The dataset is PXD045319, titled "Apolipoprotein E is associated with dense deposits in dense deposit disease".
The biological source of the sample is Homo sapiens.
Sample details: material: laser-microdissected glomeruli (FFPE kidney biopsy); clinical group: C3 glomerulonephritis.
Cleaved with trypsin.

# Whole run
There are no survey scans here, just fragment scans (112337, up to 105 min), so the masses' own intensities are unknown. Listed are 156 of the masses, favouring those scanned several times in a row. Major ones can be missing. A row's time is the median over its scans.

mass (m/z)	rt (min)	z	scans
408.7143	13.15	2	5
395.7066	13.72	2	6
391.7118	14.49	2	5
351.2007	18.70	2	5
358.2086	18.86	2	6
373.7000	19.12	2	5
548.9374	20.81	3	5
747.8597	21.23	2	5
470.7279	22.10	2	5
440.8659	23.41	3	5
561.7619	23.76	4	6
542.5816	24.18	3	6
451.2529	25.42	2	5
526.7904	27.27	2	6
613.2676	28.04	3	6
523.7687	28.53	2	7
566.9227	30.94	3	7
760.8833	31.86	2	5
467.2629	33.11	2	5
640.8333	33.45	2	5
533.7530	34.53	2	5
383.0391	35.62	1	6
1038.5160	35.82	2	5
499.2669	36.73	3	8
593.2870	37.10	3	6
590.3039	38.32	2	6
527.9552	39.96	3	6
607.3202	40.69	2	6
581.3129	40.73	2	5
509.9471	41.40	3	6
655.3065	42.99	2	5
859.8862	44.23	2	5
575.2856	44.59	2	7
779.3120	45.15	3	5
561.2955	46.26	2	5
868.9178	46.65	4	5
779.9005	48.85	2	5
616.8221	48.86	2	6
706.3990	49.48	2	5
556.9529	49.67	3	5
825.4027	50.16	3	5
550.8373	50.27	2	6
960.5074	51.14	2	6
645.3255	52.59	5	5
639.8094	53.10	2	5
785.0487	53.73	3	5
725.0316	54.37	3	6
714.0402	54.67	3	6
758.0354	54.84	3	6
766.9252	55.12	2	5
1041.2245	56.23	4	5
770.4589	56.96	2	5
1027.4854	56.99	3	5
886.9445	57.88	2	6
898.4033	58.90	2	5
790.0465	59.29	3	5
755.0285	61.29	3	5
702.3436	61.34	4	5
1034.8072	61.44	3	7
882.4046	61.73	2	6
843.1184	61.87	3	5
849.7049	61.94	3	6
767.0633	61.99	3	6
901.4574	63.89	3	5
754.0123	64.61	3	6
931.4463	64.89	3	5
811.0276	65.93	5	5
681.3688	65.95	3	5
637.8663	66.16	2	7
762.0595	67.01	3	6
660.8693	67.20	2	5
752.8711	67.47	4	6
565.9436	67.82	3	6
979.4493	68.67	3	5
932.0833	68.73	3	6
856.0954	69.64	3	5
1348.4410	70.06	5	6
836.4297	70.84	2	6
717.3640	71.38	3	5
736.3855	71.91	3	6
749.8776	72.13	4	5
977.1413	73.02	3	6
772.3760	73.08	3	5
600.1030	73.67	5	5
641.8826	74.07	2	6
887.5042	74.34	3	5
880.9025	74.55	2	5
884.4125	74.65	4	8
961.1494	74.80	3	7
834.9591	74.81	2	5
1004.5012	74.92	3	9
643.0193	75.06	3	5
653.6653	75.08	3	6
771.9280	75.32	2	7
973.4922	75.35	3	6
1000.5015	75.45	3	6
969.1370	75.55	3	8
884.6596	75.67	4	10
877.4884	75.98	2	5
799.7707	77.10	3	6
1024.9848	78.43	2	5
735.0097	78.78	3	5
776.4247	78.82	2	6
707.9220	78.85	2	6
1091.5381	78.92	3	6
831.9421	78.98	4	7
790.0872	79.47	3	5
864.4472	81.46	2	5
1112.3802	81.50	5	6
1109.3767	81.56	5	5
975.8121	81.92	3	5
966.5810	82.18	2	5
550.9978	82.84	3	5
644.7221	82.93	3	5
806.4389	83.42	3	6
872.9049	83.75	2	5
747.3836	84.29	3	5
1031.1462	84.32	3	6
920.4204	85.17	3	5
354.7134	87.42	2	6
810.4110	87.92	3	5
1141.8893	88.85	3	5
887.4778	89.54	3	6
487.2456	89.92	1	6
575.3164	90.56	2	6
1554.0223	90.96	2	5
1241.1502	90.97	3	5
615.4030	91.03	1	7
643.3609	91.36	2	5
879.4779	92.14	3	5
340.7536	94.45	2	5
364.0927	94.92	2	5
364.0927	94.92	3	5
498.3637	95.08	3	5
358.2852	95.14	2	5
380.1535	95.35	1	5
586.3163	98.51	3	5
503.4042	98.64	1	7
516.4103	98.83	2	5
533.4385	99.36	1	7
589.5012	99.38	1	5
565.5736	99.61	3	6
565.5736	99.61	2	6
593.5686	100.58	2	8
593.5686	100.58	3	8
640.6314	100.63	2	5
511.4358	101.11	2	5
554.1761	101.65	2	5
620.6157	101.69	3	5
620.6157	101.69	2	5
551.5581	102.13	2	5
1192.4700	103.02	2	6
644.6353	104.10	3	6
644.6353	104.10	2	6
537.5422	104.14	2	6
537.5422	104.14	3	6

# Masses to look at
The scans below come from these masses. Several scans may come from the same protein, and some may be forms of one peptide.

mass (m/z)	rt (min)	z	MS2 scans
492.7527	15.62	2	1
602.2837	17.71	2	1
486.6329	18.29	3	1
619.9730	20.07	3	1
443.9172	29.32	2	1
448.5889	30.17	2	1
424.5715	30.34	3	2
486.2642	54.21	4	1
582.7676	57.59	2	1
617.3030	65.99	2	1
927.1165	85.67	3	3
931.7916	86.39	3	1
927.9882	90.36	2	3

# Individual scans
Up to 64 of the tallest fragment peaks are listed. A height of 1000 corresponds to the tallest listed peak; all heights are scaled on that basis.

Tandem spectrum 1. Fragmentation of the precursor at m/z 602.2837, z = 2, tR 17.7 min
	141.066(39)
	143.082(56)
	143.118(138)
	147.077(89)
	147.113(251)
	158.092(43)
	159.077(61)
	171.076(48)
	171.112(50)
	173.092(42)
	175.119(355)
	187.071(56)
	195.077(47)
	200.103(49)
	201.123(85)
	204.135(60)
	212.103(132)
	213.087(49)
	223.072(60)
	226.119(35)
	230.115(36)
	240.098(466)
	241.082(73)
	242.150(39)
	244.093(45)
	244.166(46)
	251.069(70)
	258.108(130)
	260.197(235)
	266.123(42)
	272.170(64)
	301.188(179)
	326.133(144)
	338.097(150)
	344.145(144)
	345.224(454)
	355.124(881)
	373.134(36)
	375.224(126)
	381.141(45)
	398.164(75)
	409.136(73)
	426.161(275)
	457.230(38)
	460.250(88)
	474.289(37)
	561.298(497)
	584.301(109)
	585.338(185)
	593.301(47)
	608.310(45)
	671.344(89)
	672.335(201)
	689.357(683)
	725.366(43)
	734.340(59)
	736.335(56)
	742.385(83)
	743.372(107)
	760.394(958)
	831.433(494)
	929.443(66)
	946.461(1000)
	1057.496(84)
Assignments:
m/z 175.119: y1
m/z 345.224: y3
m/z 460.250: y4
m/z 561.298: y5
m/z 689.357: y6
m/z 760.394: y7
m/z 831.433: y8
m/z 946.461: y9
m/z 258.108: b2
m/z 373.134: b3
m/z 158.092: y1-NH3
m/z 671.344: y6-H2O
m/z 672.335: y6-NH3
m/z 742.385: y7-H2O
m/z 743.372: y7-NH3
m/z 1057.496: y10-NH3
m/z 240.098: b2-H2O
m/z 241.082: b2-NH3
m/z 355.124: b3-H2O
m/z 426.161: b4-H2O
m/z 230.115: a2
m/z 143.082: int(AA)
m/z 143.118: int(GL-CO)
m/z 159.077: int(DA-CO)
m/z 171.112: int(GL)
m/z 187.071: int(DA)
m/z 200.103: int(AQ)
m/z 244.093: int(QD)
Top candidate: EQDAAQTDGLR
P(correct): 0.99
Alternative assignments: nothing close
Source protein: Synaptopodin-2 (SYNPO2, Q9UMS6)

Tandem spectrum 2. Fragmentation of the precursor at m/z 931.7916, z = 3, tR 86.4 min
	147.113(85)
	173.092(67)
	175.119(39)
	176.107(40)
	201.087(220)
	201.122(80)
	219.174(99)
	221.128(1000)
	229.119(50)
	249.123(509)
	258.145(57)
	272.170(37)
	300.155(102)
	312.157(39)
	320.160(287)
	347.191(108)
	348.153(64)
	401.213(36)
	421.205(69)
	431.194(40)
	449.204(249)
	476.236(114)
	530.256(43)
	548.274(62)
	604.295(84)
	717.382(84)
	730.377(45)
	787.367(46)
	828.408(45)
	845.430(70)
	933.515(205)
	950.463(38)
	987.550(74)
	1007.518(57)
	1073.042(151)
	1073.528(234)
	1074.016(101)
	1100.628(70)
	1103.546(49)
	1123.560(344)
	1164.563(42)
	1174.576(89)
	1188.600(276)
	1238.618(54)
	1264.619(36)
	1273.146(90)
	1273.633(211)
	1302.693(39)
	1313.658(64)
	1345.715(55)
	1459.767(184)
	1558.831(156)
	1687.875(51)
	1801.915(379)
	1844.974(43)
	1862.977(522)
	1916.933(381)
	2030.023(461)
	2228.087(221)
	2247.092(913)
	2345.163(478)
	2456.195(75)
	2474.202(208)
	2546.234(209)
Assignments:
m/z 147.113: y1
m/z 347.191: y3
m/z 476.236: y4
m/z 604.295: y5
m/z 717.382: y6
m/z 845.430: y7
m/z 987.550: y8
m/z 1100.628: y9
m/z 1345.715: y11
m/z 1459.767: y12
m/z 730.377: y12++
m/z 1558.831: y13
m/z 1687.875: y14
m/z 1801.915: y15
m/z 1916.933: y16
m/z 2030.023: y17
m/z 1073.042: y18++
m/z 1123.560: y19++
m/z 2345.163: y20
m/z 2474.202: y21
m/z 1273.146: y22++
m/z 249.123: b2
m/z 320.160: b3
m/z 449.204: b4
m/z 548.274: b5
m/z 258.145: y2-H2O
m/z 828.408: y7-NH3
m/z 950.463: y16-NH3++
m/z 2228.087: y19-H2O
m/z 1164.563: y20-NH3++
m/z 2456.195: y21-H2O
m/z 1264.619: y22-NH3++
m/z 431.194: b4-H2O
m/z 530.256: b5-H2O
m/z 221.128: a2
m/z 421.205: a4
m/z 173.092: int(AE-CO)
m/z 201.087: int(AE)
m/z 201.122: int(VT)
m/z 229.119: int(EV)
m/z 300.155: int(AEV)
m/z 348.153: int(FAE)
Top candidate: TFAEVTDLDNEVNNMLK[Methyl]QLQEAEK
P(correct): 0.90
Alternative assignments: nothing close
Source protein: Laminin subunit gamma-1 (LAMC1, P11047)

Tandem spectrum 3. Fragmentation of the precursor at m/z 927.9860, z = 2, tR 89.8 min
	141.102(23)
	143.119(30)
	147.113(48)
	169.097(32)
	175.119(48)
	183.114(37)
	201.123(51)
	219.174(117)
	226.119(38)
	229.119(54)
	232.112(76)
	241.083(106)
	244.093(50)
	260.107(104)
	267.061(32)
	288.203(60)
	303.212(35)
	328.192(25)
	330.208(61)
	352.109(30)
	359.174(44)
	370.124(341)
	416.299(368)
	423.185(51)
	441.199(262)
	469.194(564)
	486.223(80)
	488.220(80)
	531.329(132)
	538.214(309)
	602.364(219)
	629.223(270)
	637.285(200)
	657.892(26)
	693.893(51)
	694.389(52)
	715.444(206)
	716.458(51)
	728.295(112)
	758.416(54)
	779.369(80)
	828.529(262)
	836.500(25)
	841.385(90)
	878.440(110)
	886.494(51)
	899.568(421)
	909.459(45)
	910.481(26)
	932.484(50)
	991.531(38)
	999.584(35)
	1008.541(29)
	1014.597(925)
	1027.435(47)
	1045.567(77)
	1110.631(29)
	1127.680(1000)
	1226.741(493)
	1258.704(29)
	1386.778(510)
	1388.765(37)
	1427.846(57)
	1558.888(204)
Assignments:
m/z 147.113: y1
m/z 303.212: y2
m/z 416.299: y3
m/z 531.329: y4
m/z 602.364: y5
m/z 715.444: y6
m/z 828.529: y7
m/z 899.568: y8
m/z 1014.597: y9
m/z 1127.680: y10
m/z 1226.741: y11
m/z 1386.778: y12
m/z 693.893: y12++
m/z 241.083: b2
m/z 370.124: b3
m/z 469.194: b4
m/z 629.223: b5
m/z 728.295: b6
m/z 841.385: b7
m/z 1027.435: b9
m/z 352.109: b3-H2O
m/z 441.199: a4
m/z 201.123: int(EV-CO)
m/z 229.119: int(EV)
m/z 232.112: int(VC[Carbamidomethyl]-CO)
m/z 260.107: int(VC[Carbamidomethyl])
m/z 359.174: int(VC[Carbamidomethyl]V)
m/z 488.220: int(EVC[Carbamidomethyl]V)
m/z 694.389: y12++ isotope
Top candidate: [Gln->pyro-Glu]-QEEVC[Carbamidomethyl]VIDALLADIRK
P(correct): 0.99
Alternative assignments: nothing close
Source protein: Inverted formin-2 (INF2, Q27J81)

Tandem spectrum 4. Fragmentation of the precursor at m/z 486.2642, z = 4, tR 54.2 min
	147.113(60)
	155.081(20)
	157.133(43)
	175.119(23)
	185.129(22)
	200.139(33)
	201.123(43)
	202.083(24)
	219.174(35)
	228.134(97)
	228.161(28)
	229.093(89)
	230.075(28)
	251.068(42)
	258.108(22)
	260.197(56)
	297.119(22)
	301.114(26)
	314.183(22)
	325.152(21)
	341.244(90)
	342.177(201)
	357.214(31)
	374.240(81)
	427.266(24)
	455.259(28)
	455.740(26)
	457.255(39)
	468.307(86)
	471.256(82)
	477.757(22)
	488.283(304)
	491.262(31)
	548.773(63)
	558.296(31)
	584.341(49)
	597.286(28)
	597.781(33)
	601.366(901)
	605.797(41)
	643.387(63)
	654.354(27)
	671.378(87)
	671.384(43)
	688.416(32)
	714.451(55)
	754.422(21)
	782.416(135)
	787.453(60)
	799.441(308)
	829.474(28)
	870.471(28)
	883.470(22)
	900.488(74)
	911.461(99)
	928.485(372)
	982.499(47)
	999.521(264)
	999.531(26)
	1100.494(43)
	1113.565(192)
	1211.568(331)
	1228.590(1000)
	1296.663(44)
Assignments:
m/z 147.113: y1
m/z 260.197: y2
m/z 374.240: y3
m/z 488.283: y4
m/z 601.366: y5
m/z 714.451: y6
m/z 829.474: y7
m/z 457.255: b4
m/z 558.296: b5
m/z 671.384: b6
m/z 799.441: b7
m/z 928.485: b8
m/z 999.521: b9
m/z 1113.565: b10
m/z 1228.590: b11
m/z 357.214: y3-NH3
m/z 471.256: y4-NH3
m/z 584.341: y5-NH3
m/z 654.354: b6-NH3
m/z 782.416: b7-NH3
m/z 911.461: b8-NH3
m/z 455.740: b8-H2O++
m/z 982.499: b9-NH3
m/z 491.262: b9-H2O++
m/z 548.773: b10-NH3++
m/z 1211.568: b11-NH3
m/z 605.797: b11-H2O++
m/z 643.387: a6
m/z 900.488: a8
m/z 200.139: int(LN-CO)
m/z 202.083: int(ND-CO)
m/z 228.134: int(LN)
m/z 229.093: int(NN)
m/z 230.075: int(ND)
m/z 258.108: int(QE)
m/z 301.114: int(AND)
m/z 342.177: int(LNN)
m/z 455.259: int(ILNN)
Top candidate: KGRDTLQEANDILNNLK
P(correct): 0.99
Alternative assignments: nothing close
Source protein: Laminin subunit gamma-1 (LAMC1, P11047)

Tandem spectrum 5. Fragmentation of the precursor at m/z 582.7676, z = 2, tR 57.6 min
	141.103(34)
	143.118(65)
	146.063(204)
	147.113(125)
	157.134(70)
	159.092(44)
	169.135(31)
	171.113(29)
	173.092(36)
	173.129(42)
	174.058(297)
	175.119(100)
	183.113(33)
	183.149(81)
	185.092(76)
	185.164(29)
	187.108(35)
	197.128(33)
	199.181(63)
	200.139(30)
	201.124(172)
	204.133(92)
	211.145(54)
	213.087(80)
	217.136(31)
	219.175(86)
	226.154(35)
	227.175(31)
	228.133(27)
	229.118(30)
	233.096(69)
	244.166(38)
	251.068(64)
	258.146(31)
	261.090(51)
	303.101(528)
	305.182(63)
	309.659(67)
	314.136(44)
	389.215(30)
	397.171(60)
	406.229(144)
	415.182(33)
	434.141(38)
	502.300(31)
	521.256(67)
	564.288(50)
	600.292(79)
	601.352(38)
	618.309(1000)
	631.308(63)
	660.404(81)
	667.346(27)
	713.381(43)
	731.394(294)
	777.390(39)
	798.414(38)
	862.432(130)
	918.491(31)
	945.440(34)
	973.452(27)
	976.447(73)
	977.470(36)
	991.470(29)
Assignments:
m/z 147.113: y1
m/z 204.133: y2
m/z 305.182: y3
m/z 406.229: y4
m/z 521.256: y5
m/z 618.309: y6
m/z 309.659: y6++
m/z 731.394: y7
m/z 862.432: y8
m/z 991.470: y9
m/z 174.058: b1
m/z 303.101: b2
m/z 434.141: b3
m/z 187.108: y2-NH3
m/z 713.381: y7-H2O
m/z 146.063: a1
m/z 183.149: int(LP-CO)
m/z 185.092: int(PD-CO)
m/z 211.145: int(LP)
m/z 213.087: int(PD)
m/z 233.096: int(EM-CO)
m/z 261.090: int(EM)
m/z 314.136: int(PDT)
m/z 415.182: int(PDTT)
Top candidate: [Delta:H(2)C(2)]-M[Oxidation]EMLPDTTGK
P(correct): 0.90
Alternative assignments: nothing close
Source protein: Synaptopodin-2 (SYNPO2, Q9UMS6)

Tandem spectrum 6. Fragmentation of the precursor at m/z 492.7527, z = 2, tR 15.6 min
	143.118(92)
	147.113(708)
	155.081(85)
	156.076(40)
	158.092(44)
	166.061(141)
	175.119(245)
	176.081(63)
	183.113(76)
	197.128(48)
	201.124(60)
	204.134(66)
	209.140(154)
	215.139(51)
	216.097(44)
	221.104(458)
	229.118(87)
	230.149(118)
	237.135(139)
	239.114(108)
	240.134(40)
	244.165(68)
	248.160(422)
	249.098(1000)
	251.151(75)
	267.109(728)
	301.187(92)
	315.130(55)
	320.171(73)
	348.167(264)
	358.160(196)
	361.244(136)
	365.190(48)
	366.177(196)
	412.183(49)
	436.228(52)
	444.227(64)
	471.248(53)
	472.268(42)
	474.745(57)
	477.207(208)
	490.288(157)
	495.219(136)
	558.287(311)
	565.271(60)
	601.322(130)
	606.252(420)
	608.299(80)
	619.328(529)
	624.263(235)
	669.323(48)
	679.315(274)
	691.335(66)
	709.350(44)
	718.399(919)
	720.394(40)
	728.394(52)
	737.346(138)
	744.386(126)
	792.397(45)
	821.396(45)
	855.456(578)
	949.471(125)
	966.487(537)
Assignments:
m/z 147.113: y1
m/z 248.160: y2
m/z 361.244: y3
m/z 490.288: y4
m/z 619.328: y5
m/z 855.456: y7
m/z 229.118: b2
m/z 366.177: b3
m/z 495.219: b4
m/z 624.263: b5
m/z 737.346: b6
m/z 230.149: y2-H2O
m/z 237.135: y4-NH3++
m/z 601.322: y5-H2O
m/z 348.167: b3-H2O
m/z 477.207: b4-H2O
m/z 606.252: b5-H2O
m/z 201.124: a2
m/z 709.350: a6
Top candidate: [Formyl]-TVHEELTK
P(correct): 0.90
Alternative assignments: nothing close
Source protein: Dedicator of cytokinesis protein 9 (DOCK9, Q9BZ29)

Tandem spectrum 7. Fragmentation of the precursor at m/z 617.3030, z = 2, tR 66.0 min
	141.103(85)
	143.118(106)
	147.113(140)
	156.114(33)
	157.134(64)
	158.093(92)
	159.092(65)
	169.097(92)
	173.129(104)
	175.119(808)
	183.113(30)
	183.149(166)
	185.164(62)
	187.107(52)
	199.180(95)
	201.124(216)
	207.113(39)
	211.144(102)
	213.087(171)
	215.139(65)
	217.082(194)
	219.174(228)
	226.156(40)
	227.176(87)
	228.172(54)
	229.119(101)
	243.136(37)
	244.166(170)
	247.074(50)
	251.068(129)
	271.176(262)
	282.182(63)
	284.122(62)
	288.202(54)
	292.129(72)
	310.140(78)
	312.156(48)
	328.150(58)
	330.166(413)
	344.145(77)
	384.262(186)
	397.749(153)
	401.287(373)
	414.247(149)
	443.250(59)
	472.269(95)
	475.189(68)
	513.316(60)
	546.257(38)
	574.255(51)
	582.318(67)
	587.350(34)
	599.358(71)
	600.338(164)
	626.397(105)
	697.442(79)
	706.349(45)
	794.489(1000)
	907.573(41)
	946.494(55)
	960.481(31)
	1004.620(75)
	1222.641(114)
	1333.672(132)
Assignments: no ion series assigned
Top candidate: unknown

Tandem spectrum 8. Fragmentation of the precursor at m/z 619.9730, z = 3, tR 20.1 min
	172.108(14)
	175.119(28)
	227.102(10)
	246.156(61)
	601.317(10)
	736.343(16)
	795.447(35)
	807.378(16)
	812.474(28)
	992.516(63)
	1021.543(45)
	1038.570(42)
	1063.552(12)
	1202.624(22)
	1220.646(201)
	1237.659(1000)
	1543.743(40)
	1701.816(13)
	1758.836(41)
Assignments:
m/z 175.119: y1
m/z 1543.743: y14
m/z 1701.816: y16
m/z 1758.836: y17
Top candidate: VGGTPSREQDAAQTDGLR
P(correct): 0.60
Alternative assignments: nothing close
Source protein: Synaptopodin-2 (SYNPO2, Q9UMS6), if the peptide is right
Apparently also in the isolation window: QAPEPLRAEAR (2+, m/z 619.34): y2 246.156, y7 812.474, b9 992.516, y9 1038.570, b10 1063.552

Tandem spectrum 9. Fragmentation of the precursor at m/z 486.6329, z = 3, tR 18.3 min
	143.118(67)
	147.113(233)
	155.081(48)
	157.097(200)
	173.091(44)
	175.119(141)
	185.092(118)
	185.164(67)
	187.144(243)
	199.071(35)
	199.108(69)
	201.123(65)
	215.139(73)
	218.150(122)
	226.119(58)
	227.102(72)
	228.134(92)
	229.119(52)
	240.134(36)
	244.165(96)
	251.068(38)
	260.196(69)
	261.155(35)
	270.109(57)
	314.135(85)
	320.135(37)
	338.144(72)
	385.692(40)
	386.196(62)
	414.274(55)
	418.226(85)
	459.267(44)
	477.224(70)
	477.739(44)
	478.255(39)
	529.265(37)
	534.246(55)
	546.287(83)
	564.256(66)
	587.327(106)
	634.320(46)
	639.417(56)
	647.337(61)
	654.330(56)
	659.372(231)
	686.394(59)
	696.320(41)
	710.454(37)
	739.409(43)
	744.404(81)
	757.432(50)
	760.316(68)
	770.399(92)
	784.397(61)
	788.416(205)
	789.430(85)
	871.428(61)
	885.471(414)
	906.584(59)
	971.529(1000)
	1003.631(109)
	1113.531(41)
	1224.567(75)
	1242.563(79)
Assignments:
m/z 147.113: y1
m/z 414.274: y4
m/z 639.417: y6
m/z 710.454: y7
m/z 906.584: y9
m/z 1003.631: y10
m/z 228.134: b4++
m/z 240.134: b2-NH3
Top candidate: QKTPPPVAPKPAVK
P(correct): 0.90
Alternative assignments: nothing close
Source protein: Synaptopodin-2 (SYNPO2, Q9UMS6)
Apparently also in the isolation window: SPELQAEAK (2+, m/z 486.75): b2 185.092, y2 218.150, b3 314.135, y5 546.287, y6 659.372, y7 788.416, y8 885.471

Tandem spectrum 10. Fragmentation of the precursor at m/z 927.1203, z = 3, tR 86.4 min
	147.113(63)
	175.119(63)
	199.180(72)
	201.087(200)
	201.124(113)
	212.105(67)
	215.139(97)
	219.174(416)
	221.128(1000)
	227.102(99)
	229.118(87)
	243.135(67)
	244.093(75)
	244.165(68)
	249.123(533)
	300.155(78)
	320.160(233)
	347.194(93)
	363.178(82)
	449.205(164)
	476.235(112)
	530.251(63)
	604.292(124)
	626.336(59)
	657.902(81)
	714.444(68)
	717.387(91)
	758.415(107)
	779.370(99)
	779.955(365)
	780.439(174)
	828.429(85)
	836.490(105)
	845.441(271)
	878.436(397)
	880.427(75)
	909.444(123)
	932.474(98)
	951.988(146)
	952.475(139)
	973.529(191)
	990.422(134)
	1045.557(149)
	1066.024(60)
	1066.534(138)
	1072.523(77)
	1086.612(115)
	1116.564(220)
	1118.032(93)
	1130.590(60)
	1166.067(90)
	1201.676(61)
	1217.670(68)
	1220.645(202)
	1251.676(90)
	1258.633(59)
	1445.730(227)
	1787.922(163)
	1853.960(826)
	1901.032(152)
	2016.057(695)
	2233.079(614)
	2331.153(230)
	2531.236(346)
Relative to scan 2, the neutral mass is about 14.01 Da lighter. Recurring here: scan 2's b3, b4, y1, y3, y4, y5, y6 and y7. Shifted by that mass, divided by the ion's charge: scan 2's y8 to 973.529, y9 to 1086.612, y12 to 1445.730, y15 to 1787.922, y18++ to 1066.024.
Assignments:
m/z 147.113: y1
m/z 347.194: y3
m/z 476.235: y4
m/z 604.292: y5
m/z 717.387: y6
m/z 845.441: y7
m/z 973.529: y8
m/z 1086.612: y9
m/z 1217.670: y10
m/z 1445.730: y12
m/z 1787.922: y15
m/z 1066.024: y18++
m/z 1116.564: y19++
m/z 2331.153: y20
m/z 1166.067: y20++
m/z 2531.236: y22
m/z 249.123: b2
m/z 320.160: b3
m/z 449.205: b4
m/z 828.429: y14-H2O++
m/z 530.251: b5-H2O
m/z 221.128: a2
m/z 300.155: int(AEV)
m/z 1066.534: y18++ isotope
Top candidate: TFAEVTDLDNEVNNMLKQLQEAEK
P(correct): 0.99
Alternative assignments: nothing close
Source protein: Laminin subunit gamma-1 (LAMC1, P11047)

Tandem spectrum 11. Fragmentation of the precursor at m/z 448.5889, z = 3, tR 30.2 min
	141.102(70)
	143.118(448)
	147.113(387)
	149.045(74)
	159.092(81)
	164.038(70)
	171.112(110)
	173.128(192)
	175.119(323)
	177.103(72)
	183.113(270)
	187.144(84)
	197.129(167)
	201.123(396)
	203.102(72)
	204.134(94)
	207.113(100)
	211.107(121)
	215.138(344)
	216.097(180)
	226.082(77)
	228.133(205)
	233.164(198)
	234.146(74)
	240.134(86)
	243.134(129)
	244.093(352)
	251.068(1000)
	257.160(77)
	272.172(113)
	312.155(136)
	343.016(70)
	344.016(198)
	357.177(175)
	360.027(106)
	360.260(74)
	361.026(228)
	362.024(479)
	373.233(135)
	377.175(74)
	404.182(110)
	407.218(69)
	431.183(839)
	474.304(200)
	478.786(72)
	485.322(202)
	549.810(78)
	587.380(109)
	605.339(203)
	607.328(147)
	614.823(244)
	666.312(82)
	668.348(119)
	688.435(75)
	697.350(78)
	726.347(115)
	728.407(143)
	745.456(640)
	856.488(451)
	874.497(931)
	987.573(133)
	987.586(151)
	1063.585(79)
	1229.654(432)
Assignments:
m/z 147.113: y1
m/z 360.260: y3
m/z 474.304: y4
m/z 587.380: y5
m/z 688.435: y6
m/z 745.456: y7
m/z 373.233: y7++
m/z 874.497: y8
m/z 987.586: y9
m/z 228.133: b2
m/z 357.177: b3
m/z 201.123: y2-NH3
m/z 856.488: y8-H2O
m/z 549.810: y10-H2O++
m/z 607.328: y11-NH3++
m/z 211.107: b2-NH3
Top candidate: LNEIEGTLNK[Methyl]AK
P(correct): 0.70
Alternative assignments: LNEIEGTLNKAK[Methyl] - 0.15
Positional isomers that this scan does not fully resolve.
Source protein: Laminin subunit gamma-1 (LAMC1, P11047)

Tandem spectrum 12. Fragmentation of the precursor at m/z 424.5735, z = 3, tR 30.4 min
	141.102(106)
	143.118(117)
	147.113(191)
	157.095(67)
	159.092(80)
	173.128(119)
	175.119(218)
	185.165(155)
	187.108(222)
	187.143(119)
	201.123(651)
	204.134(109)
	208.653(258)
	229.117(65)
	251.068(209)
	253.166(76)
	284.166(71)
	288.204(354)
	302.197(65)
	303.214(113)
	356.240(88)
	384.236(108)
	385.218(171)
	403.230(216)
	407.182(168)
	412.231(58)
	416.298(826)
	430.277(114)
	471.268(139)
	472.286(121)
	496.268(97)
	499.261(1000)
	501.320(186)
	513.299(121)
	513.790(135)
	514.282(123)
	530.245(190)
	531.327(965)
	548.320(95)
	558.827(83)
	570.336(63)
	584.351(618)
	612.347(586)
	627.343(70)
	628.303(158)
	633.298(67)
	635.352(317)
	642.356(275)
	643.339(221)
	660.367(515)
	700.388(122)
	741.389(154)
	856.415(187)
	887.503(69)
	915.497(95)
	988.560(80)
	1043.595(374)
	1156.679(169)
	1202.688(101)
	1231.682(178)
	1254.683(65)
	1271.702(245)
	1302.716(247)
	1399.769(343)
Assignments:
m/z 147.113: y1
m/z 303.214: y2
m/z 416.298: y3
m/z 208.653: y3++
m/z 531.327: y4
m/z 660.367: y5
m/z 1043.595: y8
m/z 1156.679: y9
m/z 229.117: b2
m/z 385.218: b3
m/z 499.261: b4
m/z 612.347: b5
m/z 741.389: b6
m/z 856.415: b7
m/z 642.356: y5-H2O
m/z 643.339: y5-NH3
m/z 513.299: y8-H2O++
m/z 513.790: y8-NH3++
m/z 570.336: y9-NH3++
m/z 201.123: a2
m/z 471.268: a4
m/z 584.351: a5
m/z 1271.702: p
m/z 384.236: int(IRN)
Top candidate: DIRNLEDIRK
P(correct): 0.99
Alternative assignments: nothing close
Source protein: Laminin subunit gamma-1 (LAMC1, P11047)

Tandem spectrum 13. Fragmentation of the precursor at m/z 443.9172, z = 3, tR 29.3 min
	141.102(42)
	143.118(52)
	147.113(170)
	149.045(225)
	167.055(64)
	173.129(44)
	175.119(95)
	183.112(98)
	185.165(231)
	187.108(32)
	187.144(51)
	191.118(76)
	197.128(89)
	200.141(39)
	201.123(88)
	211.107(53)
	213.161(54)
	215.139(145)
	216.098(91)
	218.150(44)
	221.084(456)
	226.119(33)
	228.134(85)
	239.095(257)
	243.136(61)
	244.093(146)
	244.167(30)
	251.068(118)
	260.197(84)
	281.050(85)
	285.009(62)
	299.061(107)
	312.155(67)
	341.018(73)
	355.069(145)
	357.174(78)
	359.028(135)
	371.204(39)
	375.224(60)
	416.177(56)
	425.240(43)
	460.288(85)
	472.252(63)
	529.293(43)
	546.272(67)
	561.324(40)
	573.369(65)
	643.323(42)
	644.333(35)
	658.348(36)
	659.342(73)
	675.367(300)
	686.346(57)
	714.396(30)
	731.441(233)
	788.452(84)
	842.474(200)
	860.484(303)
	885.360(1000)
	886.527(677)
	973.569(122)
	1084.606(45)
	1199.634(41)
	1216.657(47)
Assignments:
m/z 147.113: y1
m/z 218.150: y2
m/z 460.288: y4
m/z 573.369: y5
m/z 731.441: y7
m/z 860.484: y8
m/z 973.569: y9
m/z 1216.657: y11
m/z 228.134: b2
m/z 357.174: b3
m/z 201.123: y2-NH3
m/z 842.474: y8-H2O
m/z 1084.606: y10-H2O
m/z 1199.634: y11-NH3
m/z 211.107: b2-NH3
m/z 200.141: a2
Top candidate: LNEIEGTLNKAK
P(correct): 0.99
Alternative assignments: nothing close
Source protein: Laminin subunit gamma-1 (LAMC1, P11047)
Apparently also in the isolation window: VINSVDIK (2+, m/z 444.26): b2 213.161, y2 260.197, y3 375.224, y5 561.324, y6 675.367, y7 788.452

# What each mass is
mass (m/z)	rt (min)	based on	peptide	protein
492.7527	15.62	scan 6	[Formyl]-TVHEELTK	DOCK9
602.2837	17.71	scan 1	EQDAAQTDGLR	SYNPO2
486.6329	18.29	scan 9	QKTPPPVAPKPAVK	SYNPO2
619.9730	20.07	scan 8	VGGTPSREQDAAQTDGLR (uncertain)	SYNPO2, if the peptide is right
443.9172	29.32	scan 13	LNEIEGTLNKAK	LAMC1
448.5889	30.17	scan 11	LNEIEGTLNK[Methyl]AK (site uncertain)	LAMC1
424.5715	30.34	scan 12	DIRNLEDIRK	LAMC1
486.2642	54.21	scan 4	KGRDTLQEANDILNNLK	LAMC1
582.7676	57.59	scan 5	[Delta:H(2)C(2)]-M[Oxidation]EMLPDTTGK	SYNPO2
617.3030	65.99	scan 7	unlabelled	-
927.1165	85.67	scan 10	TFAEVTDLDNEVNNMLKQLQEAEK	LAMC1
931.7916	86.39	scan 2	TFAEVTDLDNEVNNMLK[Methyl]QLQEAEK	LAMC1
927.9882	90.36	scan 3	[Gln->pyro-Glu]-QEEVC[Carbamidomethyl]VIDALLADIRK	INF2

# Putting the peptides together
- Scans 1, 5 and 9: 3 peptides of Synaptopodin-2 (SYNPO2, Q9UMS6). These scans cover residues 481-490, 521-531 and 753-766 of its 1093 residues. Scan 8 may belong here too.
- Scans 2, 4, 10, 11, 12 and 13: 4 peptides of Laminin subunit gamma-1 (LAMC1, P11047). These scans cover residues 1355-1371, 1450-1473, 1535-1546 and 1585-1594 of its 1609 residues.